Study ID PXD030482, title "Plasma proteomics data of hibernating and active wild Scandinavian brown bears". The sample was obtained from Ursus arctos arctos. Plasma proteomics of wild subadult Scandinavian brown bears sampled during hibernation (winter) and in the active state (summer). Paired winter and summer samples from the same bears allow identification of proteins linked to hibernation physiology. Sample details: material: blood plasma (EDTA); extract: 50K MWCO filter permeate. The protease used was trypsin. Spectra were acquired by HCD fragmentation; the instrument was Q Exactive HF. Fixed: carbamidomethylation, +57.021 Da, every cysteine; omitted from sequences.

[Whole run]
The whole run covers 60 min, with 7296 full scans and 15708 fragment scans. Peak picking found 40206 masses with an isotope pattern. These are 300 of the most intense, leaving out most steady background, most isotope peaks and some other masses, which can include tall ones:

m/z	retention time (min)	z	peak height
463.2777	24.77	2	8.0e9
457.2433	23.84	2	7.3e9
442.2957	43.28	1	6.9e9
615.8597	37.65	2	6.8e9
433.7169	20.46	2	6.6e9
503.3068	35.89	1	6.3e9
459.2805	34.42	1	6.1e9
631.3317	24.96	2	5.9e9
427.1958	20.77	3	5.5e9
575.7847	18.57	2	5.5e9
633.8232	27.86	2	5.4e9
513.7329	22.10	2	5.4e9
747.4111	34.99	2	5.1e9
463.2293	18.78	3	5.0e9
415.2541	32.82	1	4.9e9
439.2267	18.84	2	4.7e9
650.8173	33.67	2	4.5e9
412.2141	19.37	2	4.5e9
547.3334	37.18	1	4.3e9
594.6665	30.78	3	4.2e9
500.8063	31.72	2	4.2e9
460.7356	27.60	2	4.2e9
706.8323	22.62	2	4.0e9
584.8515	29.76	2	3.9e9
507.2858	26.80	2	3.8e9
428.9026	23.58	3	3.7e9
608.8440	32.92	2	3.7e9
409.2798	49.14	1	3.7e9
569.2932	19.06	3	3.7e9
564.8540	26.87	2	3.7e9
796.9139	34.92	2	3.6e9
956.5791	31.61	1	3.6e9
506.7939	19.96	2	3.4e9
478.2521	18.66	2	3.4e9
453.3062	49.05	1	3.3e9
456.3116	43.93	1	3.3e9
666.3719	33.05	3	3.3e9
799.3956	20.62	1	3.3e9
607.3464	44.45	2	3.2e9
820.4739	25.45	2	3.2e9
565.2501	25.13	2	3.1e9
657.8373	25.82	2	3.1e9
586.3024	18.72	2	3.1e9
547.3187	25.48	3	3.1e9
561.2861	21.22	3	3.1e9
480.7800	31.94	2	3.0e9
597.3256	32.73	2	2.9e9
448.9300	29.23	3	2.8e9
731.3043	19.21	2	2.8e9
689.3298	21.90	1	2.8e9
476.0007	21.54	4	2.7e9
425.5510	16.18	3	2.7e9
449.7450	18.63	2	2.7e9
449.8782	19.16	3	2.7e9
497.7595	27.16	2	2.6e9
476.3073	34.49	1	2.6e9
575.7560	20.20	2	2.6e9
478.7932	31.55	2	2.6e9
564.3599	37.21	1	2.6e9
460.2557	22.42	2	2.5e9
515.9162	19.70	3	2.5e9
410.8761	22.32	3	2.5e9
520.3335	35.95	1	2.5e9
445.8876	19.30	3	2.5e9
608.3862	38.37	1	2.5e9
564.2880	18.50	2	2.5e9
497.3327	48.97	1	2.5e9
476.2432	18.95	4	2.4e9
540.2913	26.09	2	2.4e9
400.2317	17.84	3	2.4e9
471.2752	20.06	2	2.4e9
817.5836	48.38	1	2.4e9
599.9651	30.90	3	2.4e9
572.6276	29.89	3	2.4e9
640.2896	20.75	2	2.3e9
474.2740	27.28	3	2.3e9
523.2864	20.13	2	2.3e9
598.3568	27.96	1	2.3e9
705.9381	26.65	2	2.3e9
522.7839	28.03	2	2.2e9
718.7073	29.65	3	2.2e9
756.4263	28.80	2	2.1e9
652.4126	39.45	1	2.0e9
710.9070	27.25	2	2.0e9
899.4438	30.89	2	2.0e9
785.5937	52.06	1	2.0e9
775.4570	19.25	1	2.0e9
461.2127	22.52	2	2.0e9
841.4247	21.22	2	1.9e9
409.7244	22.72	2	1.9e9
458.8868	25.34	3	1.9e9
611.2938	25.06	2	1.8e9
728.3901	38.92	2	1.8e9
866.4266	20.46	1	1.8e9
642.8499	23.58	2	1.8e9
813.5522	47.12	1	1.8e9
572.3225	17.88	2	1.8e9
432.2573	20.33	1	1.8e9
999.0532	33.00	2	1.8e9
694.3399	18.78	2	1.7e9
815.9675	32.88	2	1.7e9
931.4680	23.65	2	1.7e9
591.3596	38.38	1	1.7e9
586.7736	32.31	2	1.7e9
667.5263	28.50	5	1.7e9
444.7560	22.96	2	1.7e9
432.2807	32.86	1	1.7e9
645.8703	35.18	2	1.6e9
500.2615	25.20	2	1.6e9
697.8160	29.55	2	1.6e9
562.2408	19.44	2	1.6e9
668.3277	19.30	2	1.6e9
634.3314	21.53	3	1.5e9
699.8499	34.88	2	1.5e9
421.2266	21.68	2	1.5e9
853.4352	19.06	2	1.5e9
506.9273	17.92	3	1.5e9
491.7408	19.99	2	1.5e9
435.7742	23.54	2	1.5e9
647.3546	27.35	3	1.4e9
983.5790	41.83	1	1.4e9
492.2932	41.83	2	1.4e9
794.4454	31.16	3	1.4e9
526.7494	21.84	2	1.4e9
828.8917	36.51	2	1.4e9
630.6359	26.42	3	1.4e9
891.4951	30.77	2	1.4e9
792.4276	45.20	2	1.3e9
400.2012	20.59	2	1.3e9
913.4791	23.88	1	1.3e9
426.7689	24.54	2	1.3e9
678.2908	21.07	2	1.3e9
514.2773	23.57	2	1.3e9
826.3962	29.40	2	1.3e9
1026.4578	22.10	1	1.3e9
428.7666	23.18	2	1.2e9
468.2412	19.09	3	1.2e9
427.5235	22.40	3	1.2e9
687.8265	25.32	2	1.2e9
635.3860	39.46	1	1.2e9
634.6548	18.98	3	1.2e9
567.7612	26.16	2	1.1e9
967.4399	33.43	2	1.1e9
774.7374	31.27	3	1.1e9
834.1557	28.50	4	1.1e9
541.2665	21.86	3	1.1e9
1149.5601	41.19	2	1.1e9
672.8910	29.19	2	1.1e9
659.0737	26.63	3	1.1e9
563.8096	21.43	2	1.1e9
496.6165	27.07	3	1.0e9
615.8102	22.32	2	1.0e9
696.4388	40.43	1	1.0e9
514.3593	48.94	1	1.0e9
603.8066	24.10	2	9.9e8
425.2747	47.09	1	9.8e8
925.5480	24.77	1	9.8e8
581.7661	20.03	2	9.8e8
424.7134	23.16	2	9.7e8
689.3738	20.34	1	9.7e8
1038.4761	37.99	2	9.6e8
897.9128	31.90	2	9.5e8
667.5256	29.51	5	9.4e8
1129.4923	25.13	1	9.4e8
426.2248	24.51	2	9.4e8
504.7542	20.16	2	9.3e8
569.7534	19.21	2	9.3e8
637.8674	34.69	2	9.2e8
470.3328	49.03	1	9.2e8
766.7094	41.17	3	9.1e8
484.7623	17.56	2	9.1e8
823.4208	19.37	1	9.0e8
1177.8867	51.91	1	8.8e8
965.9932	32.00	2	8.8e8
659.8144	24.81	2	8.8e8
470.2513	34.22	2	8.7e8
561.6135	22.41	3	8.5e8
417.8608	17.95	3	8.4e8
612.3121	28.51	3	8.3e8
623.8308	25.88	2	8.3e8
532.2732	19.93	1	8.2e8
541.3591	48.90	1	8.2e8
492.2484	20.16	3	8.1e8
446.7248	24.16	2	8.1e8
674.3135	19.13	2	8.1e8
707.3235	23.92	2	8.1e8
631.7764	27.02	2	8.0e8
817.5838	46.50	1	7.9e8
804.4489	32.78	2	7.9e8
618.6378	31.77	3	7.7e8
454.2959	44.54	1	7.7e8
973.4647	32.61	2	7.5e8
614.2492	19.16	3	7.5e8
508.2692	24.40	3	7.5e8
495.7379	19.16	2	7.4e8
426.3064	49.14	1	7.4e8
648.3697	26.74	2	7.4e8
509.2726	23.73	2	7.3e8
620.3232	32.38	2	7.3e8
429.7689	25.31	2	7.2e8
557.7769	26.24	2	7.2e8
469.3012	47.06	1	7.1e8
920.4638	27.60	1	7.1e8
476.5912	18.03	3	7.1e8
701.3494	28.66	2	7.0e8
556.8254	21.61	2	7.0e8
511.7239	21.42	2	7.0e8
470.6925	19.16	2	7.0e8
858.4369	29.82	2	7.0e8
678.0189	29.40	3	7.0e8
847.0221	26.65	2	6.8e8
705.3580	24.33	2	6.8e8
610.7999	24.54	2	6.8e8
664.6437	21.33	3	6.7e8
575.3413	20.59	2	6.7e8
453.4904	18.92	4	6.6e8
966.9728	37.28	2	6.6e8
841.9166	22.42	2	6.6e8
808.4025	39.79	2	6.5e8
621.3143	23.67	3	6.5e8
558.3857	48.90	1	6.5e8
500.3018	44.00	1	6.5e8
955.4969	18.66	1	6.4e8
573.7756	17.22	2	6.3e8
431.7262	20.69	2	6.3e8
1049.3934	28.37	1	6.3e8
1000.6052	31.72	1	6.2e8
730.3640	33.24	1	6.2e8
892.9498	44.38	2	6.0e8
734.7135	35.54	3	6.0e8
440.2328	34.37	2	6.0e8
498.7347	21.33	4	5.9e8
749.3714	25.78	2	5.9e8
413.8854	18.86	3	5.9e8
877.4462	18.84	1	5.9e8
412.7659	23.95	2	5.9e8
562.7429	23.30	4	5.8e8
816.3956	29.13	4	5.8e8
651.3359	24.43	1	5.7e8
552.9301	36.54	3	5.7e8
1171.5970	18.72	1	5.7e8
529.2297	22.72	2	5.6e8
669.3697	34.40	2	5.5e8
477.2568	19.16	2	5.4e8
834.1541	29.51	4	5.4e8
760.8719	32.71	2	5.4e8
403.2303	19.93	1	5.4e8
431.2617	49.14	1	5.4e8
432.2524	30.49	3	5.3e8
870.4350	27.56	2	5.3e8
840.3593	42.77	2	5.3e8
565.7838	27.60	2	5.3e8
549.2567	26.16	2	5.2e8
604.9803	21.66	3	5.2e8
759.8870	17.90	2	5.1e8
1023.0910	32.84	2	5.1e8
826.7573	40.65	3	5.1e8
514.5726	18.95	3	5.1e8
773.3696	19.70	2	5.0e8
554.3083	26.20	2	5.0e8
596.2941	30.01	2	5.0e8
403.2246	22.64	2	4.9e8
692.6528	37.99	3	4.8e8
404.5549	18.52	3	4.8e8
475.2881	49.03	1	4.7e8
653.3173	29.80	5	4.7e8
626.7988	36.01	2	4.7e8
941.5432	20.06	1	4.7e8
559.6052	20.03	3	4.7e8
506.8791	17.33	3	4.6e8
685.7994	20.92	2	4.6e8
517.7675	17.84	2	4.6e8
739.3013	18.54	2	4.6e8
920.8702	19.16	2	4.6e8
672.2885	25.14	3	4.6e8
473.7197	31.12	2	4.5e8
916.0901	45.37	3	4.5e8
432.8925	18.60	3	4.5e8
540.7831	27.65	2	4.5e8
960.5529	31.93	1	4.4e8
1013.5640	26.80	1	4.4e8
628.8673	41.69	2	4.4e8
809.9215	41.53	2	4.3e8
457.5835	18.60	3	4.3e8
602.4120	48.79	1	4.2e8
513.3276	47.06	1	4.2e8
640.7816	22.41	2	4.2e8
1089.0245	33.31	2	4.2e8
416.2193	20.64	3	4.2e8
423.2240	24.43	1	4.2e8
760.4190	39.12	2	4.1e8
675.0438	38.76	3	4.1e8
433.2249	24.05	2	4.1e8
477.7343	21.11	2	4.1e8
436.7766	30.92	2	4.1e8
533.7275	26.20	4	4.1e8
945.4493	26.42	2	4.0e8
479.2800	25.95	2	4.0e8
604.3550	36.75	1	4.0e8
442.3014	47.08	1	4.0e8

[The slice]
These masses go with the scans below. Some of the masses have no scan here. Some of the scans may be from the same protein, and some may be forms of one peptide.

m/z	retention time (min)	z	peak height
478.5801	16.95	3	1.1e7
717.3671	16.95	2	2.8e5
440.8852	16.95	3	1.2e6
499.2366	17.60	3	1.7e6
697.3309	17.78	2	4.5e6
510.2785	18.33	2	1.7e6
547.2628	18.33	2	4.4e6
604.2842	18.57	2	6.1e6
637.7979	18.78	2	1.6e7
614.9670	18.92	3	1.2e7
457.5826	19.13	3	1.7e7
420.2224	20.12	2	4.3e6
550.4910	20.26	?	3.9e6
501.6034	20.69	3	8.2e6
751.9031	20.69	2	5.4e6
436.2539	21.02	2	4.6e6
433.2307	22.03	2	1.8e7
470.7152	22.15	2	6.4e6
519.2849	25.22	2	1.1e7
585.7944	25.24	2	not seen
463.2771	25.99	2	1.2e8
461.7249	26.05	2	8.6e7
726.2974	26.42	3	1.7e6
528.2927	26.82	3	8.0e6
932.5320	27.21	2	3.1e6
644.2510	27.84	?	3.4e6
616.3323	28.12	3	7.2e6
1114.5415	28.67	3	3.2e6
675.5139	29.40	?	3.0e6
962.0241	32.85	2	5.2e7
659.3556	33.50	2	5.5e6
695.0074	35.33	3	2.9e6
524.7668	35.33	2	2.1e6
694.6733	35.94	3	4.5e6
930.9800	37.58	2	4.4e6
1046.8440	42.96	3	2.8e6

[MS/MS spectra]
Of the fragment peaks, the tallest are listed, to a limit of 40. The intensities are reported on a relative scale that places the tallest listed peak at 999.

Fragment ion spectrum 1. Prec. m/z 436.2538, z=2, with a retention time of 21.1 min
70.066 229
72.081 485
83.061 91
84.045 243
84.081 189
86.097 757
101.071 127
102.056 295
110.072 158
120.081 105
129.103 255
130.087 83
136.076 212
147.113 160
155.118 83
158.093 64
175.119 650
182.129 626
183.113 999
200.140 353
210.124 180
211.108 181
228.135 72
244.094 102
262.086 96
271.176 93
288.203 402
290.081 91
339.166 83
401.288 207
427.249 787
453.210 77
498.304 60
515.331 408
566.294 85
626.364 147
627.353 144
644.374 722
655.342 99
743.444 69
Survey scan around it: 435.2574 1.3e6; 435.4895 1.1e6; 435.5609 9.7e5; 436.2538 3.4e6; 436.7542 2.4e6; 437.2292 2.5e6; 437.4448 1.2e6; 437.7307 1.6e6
Fragment matches:
V immonium 72.081
E-H2O immonium 84.045
L/I immonium 86.097
a1 101.071
E immonium 102.056
y1-NH3 158.093
y1 175.119
a2 200.140
b2-H2O 210.124
b2-NH3 211.108
b2 228.135
internal EN 244.094
y2-NH3 271.176
y2 288.203
b3-H2O 339.166
y3 401.288
precursor-H2O++ 427.249
b4-H2O 453.210
y4-NH3 498.304
y4 515.331
b5-H2O 566.294
y5-H2O 626.364
y5-NH3 627.353
y5 644.374
y6 743.444
Hits:
- QVENIIR (prob. 0.50)
- QVENLIR (prob. 0.50)
The I/L forms fit the peaks equally well.
From: Dermokine (DMKN, A0A8M1G677, Ursus maritimus)

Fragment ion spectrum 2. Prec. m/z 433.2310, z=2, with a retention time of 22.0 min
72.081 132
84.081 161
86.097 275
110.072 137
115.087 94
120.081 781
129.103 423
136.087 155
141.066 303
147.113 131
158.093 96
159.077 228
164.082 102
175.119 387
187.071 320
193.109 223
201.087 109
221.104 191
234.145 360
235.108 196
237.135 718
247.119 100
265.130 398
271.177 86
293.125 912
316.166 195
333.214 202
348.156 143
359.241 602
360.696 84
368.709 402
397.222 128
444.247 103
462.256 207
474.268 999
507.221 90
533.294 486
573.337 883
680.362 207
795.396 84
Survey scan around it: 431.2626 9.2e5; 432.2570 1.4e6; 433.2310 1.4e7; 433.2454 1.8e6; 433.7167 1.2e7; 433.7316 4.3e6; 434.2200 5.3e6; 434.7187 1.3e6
Fragment matches: no ion series assigned
Hits: no peptide assigned

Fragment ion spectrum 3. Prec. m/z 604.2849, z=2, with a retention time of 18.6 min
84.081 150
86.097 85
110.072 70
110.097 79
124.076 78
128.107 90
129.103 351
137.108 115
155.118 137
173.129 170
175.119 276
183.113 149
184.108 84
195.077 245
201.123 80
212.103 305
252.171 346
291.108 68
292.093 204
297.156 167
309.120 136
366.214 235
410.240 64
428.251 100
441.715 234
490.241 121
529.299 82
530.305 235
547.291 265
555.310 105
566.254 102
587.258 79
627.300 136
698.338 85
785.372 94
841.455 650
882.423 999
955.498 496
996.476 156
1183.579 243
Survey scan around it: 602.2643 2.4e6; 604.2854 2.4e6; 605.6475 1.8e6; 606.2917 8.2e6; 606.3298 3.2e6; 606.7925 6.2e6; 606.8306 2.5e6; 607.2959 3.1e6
Fragment matches:
H immonium 110.072
y1 175.119
a2 184.108
b2-NH3 195.077
b2 212.103
b3-NH3 309.120
y7++ 441.715
y3 490.241
y4 627.300
y5 698.338
y6 785.372
y7 882.423
y8 996.476
Hits:
- NPNPSAHWER (prob. 0.99)
From: Serpin family F member 2 (SERPINF2, A0A452RKW1, Ursus americanus)

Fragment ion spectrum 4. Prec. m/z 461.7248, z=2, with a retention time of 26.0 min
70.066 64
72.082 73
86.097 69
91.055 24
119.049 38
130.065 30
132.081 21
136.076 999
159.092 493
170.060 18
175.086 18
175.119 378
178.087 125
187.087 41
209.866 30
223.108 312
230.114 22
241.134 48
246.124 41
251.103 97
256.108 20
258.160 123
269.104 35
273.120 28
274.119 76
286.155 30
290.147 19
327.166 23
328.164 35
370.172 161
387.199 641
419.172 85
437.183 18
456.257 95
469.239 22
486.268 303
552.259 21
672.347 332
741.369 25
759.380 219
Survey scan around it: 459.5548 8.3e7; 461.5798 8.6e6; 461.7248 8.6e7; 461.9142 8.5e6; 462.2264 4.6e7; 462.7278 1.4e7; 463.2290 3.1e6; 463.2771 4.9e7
Fragment matches:
P immonium 70.066
V immonium 72.082
Y immonium 136.076
W immonium 159.092
y1 175.119
a2 223.108
internal SW-CO 246.124
b2 251.103
internal SW-H2O 256.108
internal WV-CO 258.160
y2-NH3 273.120
internal SW 274.119
internal WV 286.155
y2 290.147
y5-NH3++ 328.164
y3-NH3 370.172
y3 387.199
b3-H2O 419.172
b3 437.183
y4-NH3 469.239
y4 486.268
y5 672.347
y6-H2O 741.369
y6 759.380
Hits:
- YSWVPDR (prob. 0.99)
From: Ig-like domain-containing protein (A0A452TSB7, Ursus maritimus)

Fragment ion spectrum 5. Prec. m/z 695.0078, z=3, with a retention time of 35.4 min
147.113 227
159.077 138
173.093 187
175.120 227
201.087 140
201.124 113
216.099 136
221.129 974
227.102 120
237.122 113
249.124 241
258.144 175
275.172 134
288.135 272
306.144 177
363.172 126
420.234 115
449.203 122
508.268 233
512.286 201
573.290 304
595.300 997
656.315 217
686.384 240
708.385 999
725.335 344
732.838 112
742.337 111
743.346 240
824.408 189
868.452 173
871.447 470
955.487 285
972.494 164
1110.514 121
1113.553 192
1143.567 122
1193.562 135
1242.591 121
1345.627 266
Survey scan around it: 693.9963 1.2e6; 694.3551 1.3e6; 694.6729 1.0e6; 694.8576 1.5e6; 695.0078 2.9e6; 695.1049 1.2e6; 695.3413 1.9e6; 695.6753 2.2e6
Fragment matches:
b2 159.077
y1 175.120
y3 508.268
y4 595.300
y5 708.385
y12-H2O++ 732.838
y6 871.447
y7 972.494
b11 1110.514
y9 1143.567
b12-H2O 1193.562
y11 1345.627
Hits:
- ASQSLLHSN(deam)GNTYLSWFR via the M+1 peak (prob. 0.85)
From: Ig-like domain-containing protein (A0A452TSE4, Ursus maritimus)

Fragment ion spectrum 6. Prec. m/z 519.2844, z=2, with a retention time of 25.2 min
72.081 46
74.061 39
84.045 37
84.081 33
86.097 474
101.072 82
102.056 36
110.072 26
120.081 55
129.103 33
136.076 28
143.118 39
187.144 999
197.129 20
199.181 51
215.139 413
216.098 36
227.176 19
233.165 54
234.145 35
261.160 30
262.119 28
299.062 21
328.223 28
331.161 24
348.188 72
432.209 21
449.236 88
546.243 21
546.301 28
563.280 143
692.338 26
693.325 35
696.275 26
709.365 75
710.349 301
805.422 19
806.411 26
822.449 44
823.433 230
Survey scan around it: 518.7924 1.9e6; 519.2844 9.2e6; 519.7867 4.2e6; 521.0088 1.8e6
Fragment matches:
a1 74.061
K-NH3 immonium 84.081
L/I immonium 86.097
F immonium 120.081
y1-H2O 129.103
a2 187.144
b2-H2O 197.129
internal LI-CO 199.181
b2 215.139
internal NT 216.098
internal LI 227.176
internal IF-CO 233.165
y2 234.145
internal IF 261.160
internal FN 262.119
b3 328.223
y3-NH3 331.161
y3 348.188
y4-NH3 432.209
y4 449.236
y5 563.280
y6-H2O 692.338
y6-NH3 693.325
y6 710.349
y7-H2O 805.422
y7-NH3 806.411
y7 823.433
Hits:
- TLIFNTNSK (prob. 0.99)
From: Ig-like domain-containing protein (A0A452R730, Ursus americanus)

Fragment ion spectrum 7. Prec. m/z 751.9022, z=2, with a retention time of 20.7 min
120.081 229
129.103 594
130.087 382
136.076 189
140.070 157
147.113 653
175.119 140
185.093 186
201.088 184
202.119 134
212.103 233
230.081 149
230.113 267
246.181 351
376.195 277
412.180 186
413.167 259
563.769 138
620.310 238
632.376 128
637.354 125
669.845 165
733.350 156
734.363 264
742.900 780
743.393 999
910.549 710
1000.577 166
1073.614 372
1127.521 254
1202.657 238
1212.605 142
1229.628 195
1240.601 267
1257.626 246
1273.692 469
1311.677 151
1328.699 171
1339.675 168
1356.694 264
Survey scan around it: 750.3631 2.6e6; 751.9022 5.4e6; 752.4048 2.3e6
Fragment matches:
y1-H2O 129.103
y1-NH3 130.087
Y immonium 136.076
y1 147.113
internal AE 201.088
a2 202.119
b2-H2O 212.103
b2 230.113
y2 246.181
b4-H2O 412.180
b4-NH3 413.167
b10-H2O++ 563.769
b11-H2O++ 620.310
y11++ 637.354
b12-H2O++ 669.845
precursor-H2O++ 742.900
precursor-NH3++ 743.393
y8 910.549
y9 1073.614
b10-NH3 1127.521
y10 1202.657
a11 1229.628
b11-NH3 1240.601
b11 1257.626
y11 1273.692
a12 1328.699
b12-NH3 1339.675
b12 1356.694
Hits:
- QTAEYPRPNSLVK (prob. 0.99)
From: Uncharacterized protein LOC103666572 (LOC103666572, A0A384CEH5, Ursus maritimus)

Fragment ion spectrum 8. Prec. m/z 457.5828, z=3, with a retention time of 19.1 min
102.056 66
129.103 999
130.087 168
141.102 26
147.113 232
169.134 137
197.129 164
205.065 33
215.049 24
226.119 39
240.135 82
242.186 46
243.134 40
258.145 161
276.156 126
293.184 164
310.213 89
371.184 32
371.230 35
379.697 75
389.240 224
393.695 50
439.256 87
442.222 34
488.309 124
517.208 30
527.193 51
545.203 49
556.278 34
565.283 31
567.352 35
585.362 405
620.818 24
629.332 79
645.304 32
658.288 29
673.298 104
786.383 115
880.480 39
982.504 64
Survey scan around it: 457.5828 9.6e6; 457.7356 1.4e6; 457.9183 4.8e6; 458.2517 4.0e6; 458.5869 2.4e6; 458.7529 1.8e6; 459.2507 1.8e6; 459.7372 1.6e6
Fragment matches:
E immonium 102.056
y1-H2O 129.103
y1-NH3 130.087
y1 147.113
y2-H2O 258.145
y2 276.156
y3-H2O 371.230
y3 389.240
b7++ 442.222
y4 488.309
b8 982.504
Hits:
- (+26)-HYLDINTVLEK (prob. 0.40)
From: E3 ubiquitin-protein ligase RNF213 (RNF213, A0A452SU24, Ursus americanus), if the peptide is right

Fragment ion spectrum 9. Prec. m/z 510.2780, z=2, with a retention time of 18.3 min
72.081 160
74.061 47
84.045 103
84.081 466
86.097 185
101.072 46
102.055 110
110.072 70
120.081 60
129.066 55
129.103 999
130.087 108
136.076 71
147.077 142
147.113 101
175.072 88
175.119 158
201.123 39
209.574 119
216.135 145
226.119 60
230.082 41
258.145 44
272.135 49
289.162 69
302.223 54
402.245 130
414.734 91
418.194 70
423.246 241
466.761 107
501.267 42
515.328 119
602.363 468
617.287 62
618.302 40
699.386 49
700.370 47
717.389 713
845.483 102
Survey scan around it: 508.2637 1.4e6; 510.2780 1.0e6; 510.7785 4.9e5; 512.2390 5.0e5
Fragment matches:
K-NH3 immonium 84.081
L/I immonium 86.097
a2 147.077
b2 175.072
y1 175.119
internal SL 201.123
internal SK 216.135
y2-NH3 272.135
y2 289.162
y3 402.245
y7-NH3++ 414.734
b4 418.194
y7++ 423.246
y8++ 466.761
precursor-H2O++ 501.267
y4 515.328
y5 602.363
b6 618.302
y6-H2O 699.386
y6-NH3 700.370
y6 717.389
y7 845.483
Hits:
- SSKDSLLNR (prob. 0.99)
From: Apolipoprotein C-IV (APOC4, A0A452SDN9, Ursus americanus)

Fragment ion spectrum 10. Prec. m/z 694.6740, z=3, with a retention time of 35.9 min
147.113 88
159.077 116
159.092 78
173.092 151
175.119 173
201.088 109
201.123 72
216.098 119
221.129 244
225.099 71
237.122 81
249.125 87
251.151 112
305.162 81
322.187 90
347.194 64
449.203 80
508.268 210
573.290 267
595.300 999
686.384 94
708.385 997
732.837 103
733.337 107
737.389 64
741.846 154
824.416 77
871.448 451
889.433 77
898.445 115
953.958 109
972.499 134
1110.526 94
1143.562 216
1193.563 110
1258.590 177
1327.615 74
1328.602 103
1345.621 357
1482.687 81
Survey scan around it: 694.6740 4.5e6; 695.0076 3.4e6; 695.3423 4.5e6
Fragment matches:
b2 159.077
W immonium 159.092
y1 175.119
internal SL 201.123
internal SQ 216.098
internal HS 225.099
internal LH 251.151
y2-NH3 305.162
y2 322.187
y3 508.268
y4 595.300
y5 708.385
y12-H2O++ 732.837
y12-NH3++ 733.337
b7 737.389
y12++ 741.846
y6 871.448
y15-H2O++ 889.433
y15++ 898.445
y16-NH3++ 953.958
y7 972.499
b11 1110.526
y9 1143.562
b12-H2O 1193.563
y10 1258.590
y11-H2O 1327.615
y11-NH3 1328.602
y11 1345.621
y12 1482.687
Hits:
- ASQSLLHSN(deam)GNTYLSWFR (prob. 0.98)
From: Ig-like domain-containing protein (A0A452TSE4, Ursus maritimus)

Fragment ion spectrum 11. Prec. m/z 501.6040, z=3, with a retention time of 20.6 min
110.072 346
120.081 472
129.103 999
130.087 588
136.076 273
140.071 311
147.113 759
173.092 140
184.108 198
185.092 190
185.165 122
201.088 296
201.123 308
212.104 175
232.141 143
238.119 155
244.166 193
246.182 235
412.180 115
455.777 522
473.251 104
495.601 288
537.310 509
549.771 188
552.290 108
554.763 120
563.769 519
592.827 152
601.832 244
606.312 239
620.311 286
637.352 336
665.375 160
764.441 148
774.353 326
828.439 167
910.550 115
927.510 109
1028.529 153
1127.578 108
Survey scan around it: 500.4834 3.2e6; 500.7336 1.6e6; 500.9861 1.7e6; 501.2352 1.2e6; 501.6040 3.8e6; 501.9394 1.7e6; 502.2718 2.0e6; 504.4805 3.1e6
Same neutral mass as scan 7, in a different charge state and at about the same time. Shared peaks include that scan's y1, y2, y8 and y11++.
Fragment matches:
y1-H2O 129.103
y1-NH3 130.087
Y immonium 136.076
y1 147.113
internal TA 173.092
internal AE 201.088
internal SL 201.123
b2-H2O 212.104
y2 246.182
b4-H2O 412.180
y8++ 455.777
precursor-H2O+++ 495.601
y9++ 537.310
internal PRPNS 552.290
b10-H2O++ 563.769
y10-H2O++ 592.827
y10++ 601.832
b11-H2O++ 620.311
y11++ 637.352
internal PRPNSL 665.375
y8 910.550
Hits:
- QTAEYPRPNSLVK (prob. 0.99)
From: Uncharacterized protein LOC103666572 (LOC103666572, A0A384CEH5, Ursus maritimus)

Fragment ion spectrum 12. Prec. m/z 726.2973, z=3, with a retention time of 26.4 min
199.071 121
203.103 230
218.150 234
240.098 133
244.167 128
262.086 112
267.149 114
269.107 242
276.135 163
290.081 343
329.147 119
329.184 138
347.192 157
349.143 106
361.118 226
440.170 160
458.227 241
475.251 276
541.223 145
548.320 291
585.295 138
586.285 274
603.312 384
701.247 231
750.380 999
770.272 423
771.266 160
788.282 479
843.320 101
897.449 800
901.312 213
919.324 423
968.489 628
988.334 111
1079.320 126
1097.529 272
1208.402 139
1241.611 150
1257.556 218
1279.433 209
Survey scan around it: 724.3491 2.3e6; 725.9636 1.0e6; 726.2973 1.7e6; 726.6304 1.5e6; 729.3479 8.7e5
Fragment matches:
y2 218.150
internal TC 262.086
b2 269.107
internal FQ 276.135
internal CE 290.081
internal QEA 329.147
y3-H2O 329.184
y3 347.192
internal CEA 361.118
b4 440.170
y4-NH3 458.227
y4 475.251
b5 541.223
y5-H2O 585.295
y5-NH3 586.285
y5 603.312
b6 701.247
y6 750.380
b7-H2O 770.272
b7 788.282
y7 897.449
b8-H2O 901.312
b8 919.324
y8 968.489
y9 1097.529
b10 1208.402
y10 1257.556
b11 1279.433
Hits:
- MHGNTCSMCEAFFQQEAK via the M+1 peak (prob. 0.99)
From: Serine peptidase inhibitor Kazal type 5 (SPINK5, A0A452SUG1, Ursus americanus)

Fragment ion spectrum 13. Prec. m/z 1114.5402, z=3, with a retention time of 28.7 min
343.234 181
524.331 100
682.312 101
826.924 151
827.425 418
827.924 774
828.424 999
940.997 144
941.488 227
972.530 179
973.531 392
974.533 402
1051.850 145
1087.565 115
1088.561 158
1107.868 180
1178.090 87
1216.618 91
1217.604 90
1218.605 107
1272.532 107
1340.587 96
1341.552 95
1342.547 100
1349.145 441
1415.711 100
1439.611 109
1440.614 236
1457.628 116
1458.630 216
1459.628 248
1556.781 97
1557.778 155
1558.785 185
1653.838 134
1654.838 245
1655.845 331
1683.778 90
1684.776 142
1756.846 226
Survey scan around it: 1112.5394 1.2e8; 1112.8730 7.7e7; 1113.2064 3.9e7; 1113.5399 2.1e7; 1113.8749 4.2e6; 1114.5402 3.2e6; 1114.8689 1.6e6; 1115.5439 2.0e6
Fragment matches:
y3 343.234
y9 973.531
y9 isotope 974.533
y10 1087.565
y11 1216.618
y24++ 1349.145
y13 1415.711
b13-NH3 1440.614
y16 1756.846
Hits:
- GSVQCLPDLDDEKKPEDAQENSPVEAFPVK (prob. 0.60)
From: Fetuin B (FETUB, A0A452RLE8, Ursus americanus), if the peptide is right

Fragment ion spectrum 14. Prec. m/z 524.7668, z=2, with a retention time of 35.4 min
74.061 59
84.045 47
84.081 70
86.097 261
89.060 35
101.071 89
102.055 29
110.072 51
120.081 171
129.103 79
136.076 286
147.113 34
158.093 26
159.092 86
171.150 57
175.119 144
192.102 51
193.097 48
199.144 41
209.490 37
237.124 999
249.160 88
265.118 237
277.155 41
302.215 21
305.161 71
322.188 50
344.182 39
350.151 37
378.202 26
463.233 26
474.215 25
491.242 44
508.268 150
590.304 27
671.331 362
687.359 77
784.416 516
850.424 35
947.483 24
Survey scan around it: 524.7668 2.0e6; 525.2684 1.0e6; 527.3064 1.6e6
Fragment matches:
a1 74.061
L/I immonium 86.097
F immonium 120.081
Y immonium 136.076
y1-NH3 158.093
W immonium 159.092
y1 175.119
a2 237.124
internal YL-CO 249.160
b2 265.118
internal YL 277.155
y2-NH3 305.161
y2 322.188
internal YW 350.151
b3 378.202
internal LYW 463.233
y3-NH3 491.242
y3 508.268
y4 671.331
y5 784.416
y6 947.483
Hits:
- TYLYWFR (prob. 0.99)
From: Ig-like domain-containing protein (A0A452TSB7, Ursus maritimus)

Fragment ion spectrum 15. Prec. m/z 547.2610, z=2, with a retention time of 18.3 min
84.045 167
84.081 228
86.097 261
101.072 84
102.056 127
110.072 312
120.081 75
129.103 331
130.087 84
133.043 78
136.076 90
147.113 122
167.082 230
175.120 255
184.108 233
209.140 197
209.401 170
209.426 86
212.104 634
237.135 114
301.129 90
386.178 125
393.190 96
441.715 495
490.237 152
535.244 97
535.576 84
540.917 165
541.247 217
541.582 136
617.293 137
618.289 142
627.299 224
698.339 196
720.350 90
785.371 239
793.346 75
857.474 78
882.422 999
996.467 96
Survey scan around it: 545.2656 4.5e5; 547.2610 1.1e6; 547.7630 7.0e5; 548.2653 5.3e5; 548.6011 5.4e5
Compared with scan 3, this peptide measures about 114.05 Da lighter. Recurring here: that scan's y1, y3, y4, y5, y6, y7, y7++ and y8.
Fragment matches:
E-H2O immonium 84.045
E immonium 102.056
H immonium 110.072
y1 175.120
a2 184.108
b2 212.104
y6++ 393.190
y7++ 441.715
y3 490.237
y4 627.299
y5 698.339
y6 785.371
y7 882.422
y8 996.467
Hits:
- PNPSAHWER (prob. 0.99)
From: Serpin family F member 2 (SERPINF2, A0A452RKW1, Ursus americanus)

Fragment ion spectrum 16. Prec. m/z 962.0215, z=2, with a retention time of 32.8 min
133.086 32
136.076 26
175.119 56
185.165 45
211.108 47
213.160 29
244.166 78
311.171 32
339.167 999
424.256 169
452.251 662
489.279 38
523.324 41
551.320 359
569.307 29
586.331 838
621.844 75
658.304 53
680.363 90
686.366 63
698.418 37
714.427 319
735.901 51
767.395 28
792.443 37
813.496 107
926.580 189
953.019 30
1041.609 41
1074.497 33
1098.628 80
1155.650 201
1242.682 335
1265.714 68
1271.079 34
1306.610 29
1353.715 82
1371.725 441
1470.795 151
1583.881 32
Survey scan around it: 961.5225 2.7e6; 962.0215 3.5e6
Fragment matches: no ion series assigned
Hits: no peptide assigned

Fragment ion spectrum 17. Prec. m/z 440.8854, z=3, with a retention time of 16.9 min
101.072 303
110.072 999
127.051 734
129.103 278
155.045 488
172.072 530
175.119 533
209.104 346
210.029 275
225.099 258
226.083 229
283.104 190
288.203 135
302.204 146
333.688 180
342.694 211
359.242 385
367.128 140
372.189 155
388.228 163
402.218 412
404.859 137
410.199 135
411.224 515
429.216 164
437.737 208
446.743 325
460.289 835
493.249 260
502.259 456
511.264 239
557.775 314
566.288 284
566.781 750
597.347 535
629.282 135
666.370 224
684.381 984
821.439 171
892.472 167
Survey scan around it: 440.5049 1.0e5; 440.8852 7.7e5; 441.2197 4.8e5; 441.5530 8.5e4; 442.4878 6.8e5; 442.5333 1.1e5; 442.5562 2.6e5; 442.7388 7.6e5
Fragment matches:
Q immonium 101.072
H immonium 110.072
b2-NH3 155.045
b2 172.072
y1 175.119
internal AH 209.104
internal HS 225.099
b3-NH3 283.104
y2 288.203
y6-H2O++ 333.688
y6++ 342.694
y3 359.242
y7-H2O++ 402.218
y7++ 411.224
y8-H2O++ 437.737
y8++ 446.743
y4 460.289
y9-H2O++ 502.259
y9++ 511.264
y10-H2O++ 566.288
y10-NH3++ 566.781
y5 597.347
y6-H2O 666.370
y6 684.381
y7 821.439
y8 892.472
Hits:
- GNQEAHSHTALR (prob. 0.99)
From: Serpin family F member 2 (SERPINF2, A0A452RKW1, Ursus americanus)

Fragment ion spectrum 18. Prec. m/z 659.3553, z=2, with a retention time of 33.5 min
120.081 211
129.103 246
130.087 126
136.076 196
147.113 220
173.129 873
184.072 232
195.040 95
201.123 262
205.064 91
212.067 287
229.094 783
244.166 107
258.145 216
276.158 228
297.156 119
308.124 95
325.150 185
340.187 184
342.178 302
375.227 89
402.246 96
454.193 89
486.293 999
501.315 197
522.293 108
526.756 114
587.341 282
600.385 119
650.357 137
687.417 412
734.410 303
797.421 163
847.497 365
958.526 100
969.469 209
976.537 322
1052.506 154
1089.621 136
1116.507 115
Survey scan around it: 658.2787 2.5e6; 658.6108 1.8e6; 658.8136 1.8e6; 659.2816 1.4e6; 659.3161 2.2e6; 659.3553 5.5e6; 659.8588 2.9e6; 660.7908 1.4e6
Fragment matches:
F immonium 120.081
y1-H2O 129.103
y1-NH3 130.087
y1 147.113
b2-NH3 212.067
b2 229.094
y2-H2O 258.145
y2 276.158
b3-NH3 325.150
internal PLE 340.187
b3 342.178
b4-NH3 454.193
y4 486.293
y5 587.341
precursor-H2O++ 650.357
y6 734.410
y7 847.497
y8-H2O 958.526
y8 976.537
y9 1089.621
Hits:
- NNLELFTPLEK (prob. 0.99)
From: Vitamin K-dependent protein S (PROS1, A0A384D6Q6, Ursus maritimus)

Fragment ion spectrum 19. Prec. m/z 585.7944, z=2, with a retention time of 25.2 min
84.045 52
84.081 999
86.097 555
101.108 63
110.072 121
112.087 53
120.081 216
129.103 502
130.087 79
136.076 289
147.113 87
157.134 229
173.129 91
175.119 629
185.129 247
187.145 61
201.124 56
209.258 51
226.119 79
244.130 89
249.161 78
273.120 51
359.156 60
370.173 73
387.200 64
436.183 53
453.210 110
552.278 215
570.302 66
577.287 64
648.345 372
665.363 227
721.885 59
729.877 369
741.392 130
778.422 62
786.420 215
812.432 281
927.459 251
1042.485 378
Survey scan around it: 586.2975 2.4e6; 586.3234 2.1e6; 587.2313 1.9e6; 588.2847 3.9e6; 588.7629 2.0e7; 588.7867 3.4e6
Fragment matches:
K-NH3 immonium 84.081
L/I immonium 86.097
a1 101.108
R-NH3 immonium 112.087
F immonium 120.081
Y immonium 136.076
y1 175.119
b2-H2O 226.119
b2 244.130
y2-NH3 273.120
b3 359.156
y3-NH3 436.183
y3 453.210
y4 552.278
y5 665.363
y6 812.432
y7 927.459
y8 1042.485
Hits:
- KDDFLVYDR (prob. 0.99)
From: Selenoprotein P N-terminal domain-containing protein (A0A452R8V8, Ursus americanus)

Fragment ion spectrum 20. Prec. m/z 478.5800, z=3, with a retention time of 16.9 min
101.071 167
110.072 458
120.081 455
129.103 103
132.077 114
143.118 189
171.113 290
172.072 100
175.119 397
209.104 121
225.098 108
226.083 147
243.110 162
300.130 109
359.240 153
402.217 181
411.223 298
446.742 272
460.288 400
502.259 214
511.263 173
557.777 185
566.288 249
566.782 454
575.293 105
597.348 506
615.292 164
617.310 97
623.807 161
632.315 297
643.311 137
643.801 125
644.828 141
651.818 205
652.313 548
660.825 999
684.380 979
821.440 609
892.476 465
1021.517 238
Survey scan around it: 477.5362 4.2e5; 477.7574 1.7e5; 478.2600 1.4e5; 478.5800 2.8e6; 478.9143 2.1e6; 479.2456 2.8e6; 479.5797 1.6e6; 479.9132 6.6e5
Relative to scan 17, the neutral mass is about 113.08 Da heavier. The two peak together, so the shorter may have broken off the longer in the ion source. Shared peaks include that scan's y4, y5, y6, y7, y7++, y8, y8++ and y9++.
Fragment matches:
Q immonium 101.071
H immonium 110.072
a2 143.118
b2 171.113
internal GN 172.072
y1 175.119
internal AH 209.104
internal HS 225.098
internal NQ 243.110
internal GNQ 300.130
y3 359.240
y7-H2O++ 402.217
y7++ 411.223
y8++ 446.742
y4 460.288
y9-H2O++ 502.259
y9++ 511.263
y10-H2O++ 566.288
y10-NH3++ 566.782
y10++ 575.293
y5 597.348
y11++ 632.315
y12-H2O++ 651.818
y12-NH3++ 652.313
y12++ 660.825
y6 684.380
y7 821.440
y8 892.476
y9 1021.517
Hits:
- LGNQEAHSHTALR (prob. 0.99)
From: Serpin family F member 2 (SERPINF2, A0A452RKW1, Ursus americanus)

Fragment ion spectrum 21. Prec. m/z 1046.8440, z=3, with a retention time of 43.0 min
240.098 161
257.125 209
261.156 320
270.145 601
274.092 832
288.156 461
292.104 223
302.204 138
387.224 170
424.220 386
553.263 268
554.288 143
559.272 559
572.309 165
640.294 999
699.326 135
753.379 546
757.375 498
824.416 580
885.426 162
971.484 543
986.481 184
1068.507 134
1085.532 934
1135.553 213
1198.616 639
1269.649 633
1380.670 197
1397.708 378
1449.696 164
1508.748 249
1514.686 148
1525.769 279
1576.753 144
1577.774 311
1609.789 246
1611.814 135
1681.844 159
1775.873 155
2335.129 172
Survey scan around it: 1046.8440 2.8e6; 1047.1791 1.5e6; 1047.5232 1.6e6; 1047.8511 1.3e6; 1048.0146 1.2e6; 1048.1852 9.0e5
Fragment matches:
internal QQ 257.125
y2 261.156
b3-H2O 270.145
b3 288.156
b4 387.224
y3 424.220
y4 553.263
b7 572.309
y5 640.294
y6 753.379
y7 824.416
y8 971.484
b11 986.481
y9-NH3 1068.507
y10 1198.616
y11 1269.649
y12-NH3 1380.670
y12 1397.708
y13-NH3 1508.748
b16 1514.686
y13 1525.769
y15 1681.844
Hits:
- SSLVGGALDADVNEEGVQQALNFALSEYNK (prob. 0.99)
From: Cystatin domain-containing protein (A0A452SW70, Ursus americanus)

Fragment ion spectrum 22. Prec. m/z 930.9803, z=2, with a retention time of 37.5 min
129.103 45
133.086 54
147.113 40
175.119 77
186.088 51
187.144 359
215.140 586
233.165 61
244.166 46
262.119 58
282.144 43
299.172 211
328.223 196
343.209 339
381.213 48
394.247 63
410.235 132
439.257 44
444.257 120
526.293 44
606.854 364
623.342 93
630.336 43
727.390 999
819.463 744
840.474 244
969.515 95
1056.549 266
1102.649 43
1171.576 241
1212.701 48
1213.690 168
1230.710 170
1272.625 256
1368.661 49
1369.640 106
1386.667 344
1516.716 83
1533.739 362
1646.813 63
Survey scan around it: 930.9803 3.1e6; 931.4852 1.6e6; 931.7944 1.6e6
Fragment matches:
y1 175.119
a2 187.144
b2 215.140
internal FN 262.119
b3 328.223
y3 343.209
y4 444.257
y5 630.336
y10 1171.576
y11 1272.625
y12-H2O 1368.661
y12-NH3 1369.640
y12 1386.667
y13-NH3 1516.716
y13 1533.739
y14 1646.813
Hits:
- TLIFNTNS(fo)KPSWTPAR (prob. 0.40)
- TLIFNTNSKPS(fo)WTPAR (prob. 0.40)
The peaks do not settle the modification site.
From: Ig-like domain-containing protein (A0A452R730, Ursus americanus), if the peptide is right

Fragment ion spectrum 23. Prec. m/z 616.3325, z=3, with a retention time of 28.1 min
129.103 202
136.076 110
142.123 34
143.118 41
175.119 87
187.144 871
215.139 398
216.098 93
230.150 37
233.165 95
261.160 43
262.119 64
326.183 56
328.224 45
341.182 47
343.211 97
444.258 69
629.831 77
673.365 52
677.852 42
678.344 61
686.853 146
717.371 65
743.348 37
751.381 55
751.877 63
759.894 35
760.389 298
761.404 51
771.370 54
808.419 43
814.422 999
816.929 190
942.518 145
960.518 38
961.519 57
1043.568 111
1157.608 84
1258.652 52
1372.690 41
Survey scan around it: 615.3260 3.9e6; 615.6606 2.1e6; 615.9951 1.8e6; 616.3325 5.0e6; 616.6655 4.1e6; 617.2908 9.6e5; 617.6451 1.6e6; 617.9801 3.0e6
Relative to scan 6, the neutral mass is about 809.42 Da heavier. The peaks in common include scan 6's b2 and b3. Moved by the same mass: scan 6's y2 to 1043.568 (y9 here), y3 to 1157.608 (y10 here), y4 to 1258.652 (y11 here), y5 to 1372.690 (y12 here).
Fragment matches:
y1 175.119
a2 187.144
b2 215.139
internal NT 216.098
internal SK(me) 230.150
internal IF-CO 233.165
internal IF 261.160
internal FN 262.119
y3-NH3 326.183
b3 328.224
y3 343.211
y4 444.258
y11++ 629.831
y12-H2O++ 677.852
y12-NH3++ 678.344
y12++ 686.853
y6 717.371
y13-H2O++ 751.381
y13-NH3++ 751.877
y13++ 760.389
y14-NH3++ 808.419
y7 814.422
y14++ 816.929
y9 1043.568
y10 1157.608
y11 1258.652
y12 1372.690
Hits:
- TLIFNTNSK(me)PSWTPAR (prob. 0.60)
From: Ig-like domain-containing protein (A0A452R730, Ursus americanus), if the peptide is right

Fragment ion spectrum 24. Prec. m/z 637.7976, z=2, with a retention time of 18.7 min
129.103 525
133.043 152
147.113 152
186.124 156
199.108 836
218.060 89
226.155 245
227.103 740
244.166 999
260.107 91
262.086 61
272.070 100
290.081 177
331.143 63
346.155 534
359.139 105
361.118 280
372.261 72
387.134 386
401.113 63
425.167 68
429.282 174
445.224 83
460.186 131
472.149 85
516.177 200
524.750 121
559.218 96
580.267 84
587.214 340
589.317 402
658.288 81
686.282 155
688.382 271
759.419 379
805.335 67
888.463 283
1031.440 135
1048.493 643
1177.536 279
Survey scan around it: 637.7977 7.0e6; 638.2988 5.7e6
Fragment matches: no ion series assigned
Hits: unknown

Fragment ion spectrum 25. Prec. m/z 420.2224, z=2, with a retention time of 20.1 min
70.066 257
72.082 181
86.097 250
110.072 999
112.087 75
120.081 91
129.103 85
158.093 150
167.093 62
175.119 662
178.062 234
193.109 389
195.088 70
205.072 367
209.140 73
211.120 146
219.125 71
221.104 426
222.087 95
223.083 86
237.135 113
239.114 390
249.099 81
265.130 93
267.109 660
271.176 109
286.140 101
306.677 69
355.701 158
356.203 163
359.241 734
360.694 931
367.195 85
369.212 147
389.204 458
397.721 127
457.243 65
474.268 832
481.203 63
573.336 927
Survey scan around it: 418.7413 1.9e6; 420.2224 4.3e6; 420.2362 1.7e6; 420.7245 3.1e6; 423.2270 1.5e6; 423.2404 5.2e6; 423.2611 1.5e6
Fragment matches:
V immonium 72.082
L/I immonium 86.097
H immonium 110.072
R-NH3 immonium 112.087
y1-NH3 158.093
y1 175.119
internal HV-CO 209.140
internal HV 237.135
a2 239.114
b2-H2O 249.099
b2 267.109
y2-NH3 271.176
internal VDA 286.140
y6++ 355.701
y3 359.241
y4-NH3 457.243
y4 474.268
b4 481.203
y5 573.336
Hits:
- EHVDALR (prob. 0.99)
From: Zinc finger C4H2-type containing (ZC4H2, A0A452R4S1, Ursus americanus)

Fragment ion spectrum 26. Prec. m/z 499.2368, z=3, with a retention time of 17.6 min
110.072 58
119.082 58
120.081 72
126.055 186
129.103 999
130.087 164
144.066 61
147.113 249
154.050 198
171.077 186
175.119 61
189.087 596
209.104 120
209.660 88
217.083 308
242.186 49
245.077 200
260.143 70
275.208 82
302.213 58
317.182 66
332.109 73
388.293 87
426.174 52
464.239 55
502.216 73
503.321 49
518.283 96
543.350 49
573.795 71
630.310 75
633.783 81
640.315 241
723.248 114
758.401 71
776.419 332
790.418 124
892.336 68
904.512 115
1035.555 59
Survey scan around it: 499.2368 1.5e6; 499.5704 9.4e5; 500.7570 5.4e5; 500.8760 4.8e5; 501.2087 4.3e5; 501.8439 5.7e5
Fragment matches:
y1-H2O 129.103
y1-NH3 130.087
y1 147.113
a2 189.087
b2 217.083
internal LK 242.186
internal ED 245.077
internal MK 260.143
y2 275.208
b3 332.109
y3 388.293
y4 503.321
y9++ 518.283
y10-H2O++ 573.795
y11++ 640.315
y7-H2O 758.401
y7 776.419
y8 904.512
y9 1035.555
Hits:
- SEDEMKGSEDLKK (prob. 0.99)
From: Myoglobin (MB, A0A452RQT8, Ursus americanus)

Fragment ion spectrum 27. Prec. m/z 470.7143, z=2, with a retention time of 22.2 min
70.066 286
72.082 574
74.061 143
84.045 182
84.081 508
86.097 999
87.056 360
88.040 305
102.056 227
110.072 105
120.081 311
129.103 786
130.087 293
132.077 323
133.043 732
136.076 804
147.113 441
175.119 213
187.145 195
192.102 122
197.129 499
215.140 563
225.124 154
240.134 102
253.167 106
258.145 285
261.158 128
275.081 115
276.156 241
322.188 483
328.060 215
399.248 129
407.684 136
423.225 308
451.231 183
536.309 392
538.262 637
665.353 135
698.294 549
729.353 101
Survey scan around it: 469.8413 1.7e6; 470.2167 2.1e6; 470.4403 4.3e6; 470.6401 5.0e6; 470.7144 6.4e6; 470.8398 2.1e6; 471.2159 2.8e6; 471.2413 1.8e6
Fragment matches:
E-H2O immonium 84.045
L/I immonium 86.097
a1 102.056
F immonium 120.081
C(cam) immonium 133.043
y1 175.119
a2 215.140
b2-H2O 225.124
y2 322.188
y3 451.231
y4 538.262
y5 698.294
Hits:
- ELCSEFR (prob. 0.99)
From: Serine peptidase inhibitor Kazal type 5 (SPINK5, A0A452SUG1, Ursus americanus)

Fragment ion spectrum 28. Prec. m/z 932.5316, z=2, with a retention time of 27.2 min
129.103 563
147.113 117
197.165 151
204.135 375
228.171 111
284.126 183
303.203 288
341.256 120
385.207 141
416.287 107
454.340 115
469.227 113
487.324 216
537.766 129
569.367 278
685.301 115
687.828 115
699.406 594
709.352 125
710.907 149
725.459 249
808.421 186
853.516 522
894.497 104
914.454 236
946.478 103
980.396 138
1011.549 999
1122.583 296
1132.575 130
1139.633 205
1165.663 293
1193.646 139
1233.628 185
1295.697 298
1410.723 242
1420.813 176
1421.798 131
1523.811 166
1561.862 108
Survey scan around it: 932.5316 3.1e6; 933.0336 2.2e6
Fragment matches:
y1-H2O 129.103
y1 147.113
y2 204.135
b2 228.171
internal PDA 284.126
y3 303.203
b3 341.256
internal LDGV 385.207
y4 416.287
b4 454.340
y5 487.324
b5 569.367
y7 699.406
b7 725.459
b8 853.516
y10 1011.549
y11-NH3 1122.583
b11 1165.663
y13 1295.697
y14 1410.723
y15 1523.811
b15 1561.862
Hits:
- KVLLDGVQPSQPDALVGK (prob. 0.75)

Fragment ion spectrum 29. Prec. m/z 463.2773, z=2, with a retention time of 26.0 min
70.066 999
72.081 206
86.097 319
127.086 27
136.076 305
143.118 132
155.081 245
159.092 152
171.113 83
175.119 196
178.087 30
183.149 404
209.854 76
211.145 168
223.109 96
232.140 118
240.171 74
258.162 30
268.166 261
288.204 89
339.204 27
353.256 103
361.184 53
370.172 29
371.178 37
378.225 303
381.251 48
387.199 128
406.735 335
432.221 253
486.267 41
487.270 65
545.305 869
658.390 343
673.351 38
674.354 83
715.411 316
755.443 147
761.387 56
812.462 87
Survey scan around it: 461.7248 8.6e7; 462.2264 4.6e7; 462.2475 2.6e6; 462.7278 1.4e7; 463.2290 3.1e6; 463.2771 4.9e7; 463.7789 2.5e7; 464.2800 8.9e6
Fragment matches:
P immonium 70.066
L/I immonium 86.097
internal PG-CO 127.086
internal GI-CO 143.118
internal PG 155.081
internal GI 171.113
y1 175.119
a2 183.149
b2 211.145
y2 232.140
a3 240.171
b3 268.166
a4 353.256
y3 361.184
b4 381.251
y8++ 406.735
y4 432.221
y5 545.305
y6 658.390
y7 715.411
y8 812.462
Hits:
- LPGIIAEGR (prob. 0.99)
From: Antithrombin-III (SERPINC1, A0A452RZB4, Ursus americanus)

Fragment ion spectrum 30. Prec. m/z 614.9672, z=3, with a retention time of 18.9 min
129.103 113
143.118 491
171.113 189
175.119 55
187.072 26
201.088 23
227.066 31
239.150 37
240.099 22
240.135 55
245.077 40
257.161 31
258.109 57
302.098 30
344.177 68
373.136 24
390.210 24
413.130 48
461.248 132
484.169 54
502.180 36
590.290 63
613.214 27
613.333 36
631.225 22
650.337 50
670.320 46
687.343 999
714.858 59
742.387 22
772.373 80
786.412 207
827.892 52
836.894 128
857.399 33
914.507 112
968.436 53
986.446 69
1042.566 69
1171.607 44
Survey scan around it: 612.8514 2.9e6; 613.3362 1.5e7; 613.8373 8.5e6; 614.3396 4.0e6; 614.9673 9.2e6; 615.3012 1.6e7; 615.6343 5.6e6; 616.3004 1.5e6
Fragment matches:
a2 143.118
b2 171.113
y1 175.119
internal EG 187.072
internal AE 201.088
internal ED-H2O 227.066
internal EQ-H2O 240.099
internal ED 245.077
internal QK 257.161
internal EQ 258.109
internal DEG 302.098
y6++ 344.177
internal DEGA 373.136
y3 390.210
y4 461.248
y5 590.290
y12++ 650.337
y6-NH3 670.320
y6 687.343
y13++ 714.858
y14++ 772.373
y7 786.412
y15-H2O++ 827.892
y15++ 836.894
y8 914.507
y9 1042.566
y10 1171.607
Hits:
- AVEDEGAEQKVPEATNR (prob. 0.99)
From: Antithrombin-III (SERPINC1, A0A452RZB4, Ursus americanus)

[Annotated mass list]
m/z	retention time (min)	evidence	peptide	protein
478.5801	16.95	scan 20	LGNQEAHSHTALR	SERPINF2
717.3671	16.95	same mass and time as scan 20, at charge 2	LGNQEAHSHTALR	SERPINF2
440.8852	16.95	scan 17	GNQEAHSHTALR	SERPINF2
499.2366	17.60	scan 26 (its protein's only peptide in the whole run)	SEDEMKGSEDLKK	Myoglobin (A0A452RQT8) (rests on one peptide)
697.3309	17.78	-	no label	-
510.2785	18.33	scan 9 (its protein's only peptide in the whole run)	SSKDSLLNR	APOC4 (rests on one peptide)
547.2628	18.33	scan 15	PNPSAHWER	SERPINF2
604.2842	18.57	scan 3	NPNPSAHWER	SERPINF2
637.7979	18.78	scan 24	no label	-
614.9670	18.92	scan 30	AVEDEGAEQKVPEATNR	SERPINC1
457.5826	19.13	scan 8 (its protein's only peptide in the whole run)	(+26)-HYLDINTVLEK (only a guess)	RNF213, if the peptide is right (rests on one peptide)
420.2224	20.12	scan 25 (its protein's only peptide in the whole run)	EHVDALR	ZC4H2 (rests on one peptide)
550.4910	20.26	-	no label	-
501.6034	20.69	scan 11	QTAEYPRPNSLVK	Uncharacterized protein LOC103666572 (A0A384CEH5)
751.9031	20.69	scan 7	QTAEYPRPNSLVK	Uncharacterized protein LOC103666572 (A0A384CEH5)
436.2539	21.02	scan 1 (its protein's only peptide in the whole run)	QVENIIR (I or L uncertain)	DMKN (rests on one peptide)
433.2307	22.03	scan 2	no label	-
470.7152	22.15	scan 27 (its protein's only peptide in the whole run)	ELCSEFR	SPINK5 (rests on one peptide)
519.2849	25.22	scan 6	TLIFNTNSK	Ig-like domain-containing protein (A0A452R730)
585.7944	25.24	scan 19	KDDFLVYDR	Selenoprotein P N-terminal domain-containing protein (A0A452R8V8)
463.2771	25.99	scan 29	LPGIIAEGR	SERPINC1
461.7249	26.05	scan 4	YSWVPDR	Ig-like domain-containing protein (A0A452TSB7)
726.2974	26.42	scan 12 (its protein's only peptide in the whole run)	MHGNTCSMCEAFFQQEAK via the M+1 peak	SPINK5 (rests on one peptide)
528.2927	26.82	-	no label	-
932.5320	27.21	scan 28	KVLLDGVQPSQPDALVGK (uncertain)	-
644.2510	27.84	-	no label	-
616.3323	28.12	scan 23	TLIFNTNSK(me)PSWTPAR (uncertain)	Ig-like domain-containing protein (A0A452R730), if the peptide is right
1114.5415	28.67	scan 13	GSVQCLPDLDDEKKPEDAQENSPVEAFPVK (uncertain)	FETUB, if the peptide is right
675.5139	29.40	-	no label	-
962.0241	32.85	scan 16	no label	-
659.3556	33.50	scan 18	NNLELFTPLEK	PROS1
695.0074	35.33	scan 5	ASQSLLHSN(deam)GNTYLSWFR via the M+1 peak	Ig-like domain-containing protein (A0A452TSE4)
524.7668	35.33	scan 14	TYLYWFR	Ig-like domain-containing protein (A0A452TSB7)
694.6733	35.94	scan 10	ASQSLLHSN(deam)GNTYLSWFR	Ig-like domain-containing protein (A0A452TSE4)
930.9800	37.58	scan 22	TLIFNTNS(fo)KPSWTPAR (only a guess)	Ig-like domain-containing protein (A0A452R730), if the peptide is right
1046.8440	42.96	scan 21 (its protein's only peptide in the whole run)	SSLVGGALDADVNEEGVQQALNFALSEYNK	Cystatin domain-containing protein (A0A452SW70) (rests on one peptide)

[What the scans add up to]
- Scans 3, 15, 17 and 20: 4 peptides of Serpin family F member 2 (SERPINF2, A0A452RKW1, Ursus americanus). These scans cover residues 52-64 and 435-444 of its 491 residues.
- Scans 4 and 14: 2 peptides of Ig-like domain-containing protein (A0A452TSB7, Ursus maritimus). These scans cover residues 56-62 and 80-86 of its 151 residues.
- Scans 12 and 27: 2 peptides of Serine peptidase inhibitor Kazal type 5 (SPINK5, A0A452SUG1, Ursus americanus). These scans cover residues 473-479 and 575-592 of its 1043 residues.
- Scans 29 and 30: 2 peptides of Antithrombin-III (SERPINC1, A0A452RZB4, Ursus americanus). These scans cover residues 63-79 and 384-392 of its 465 residues.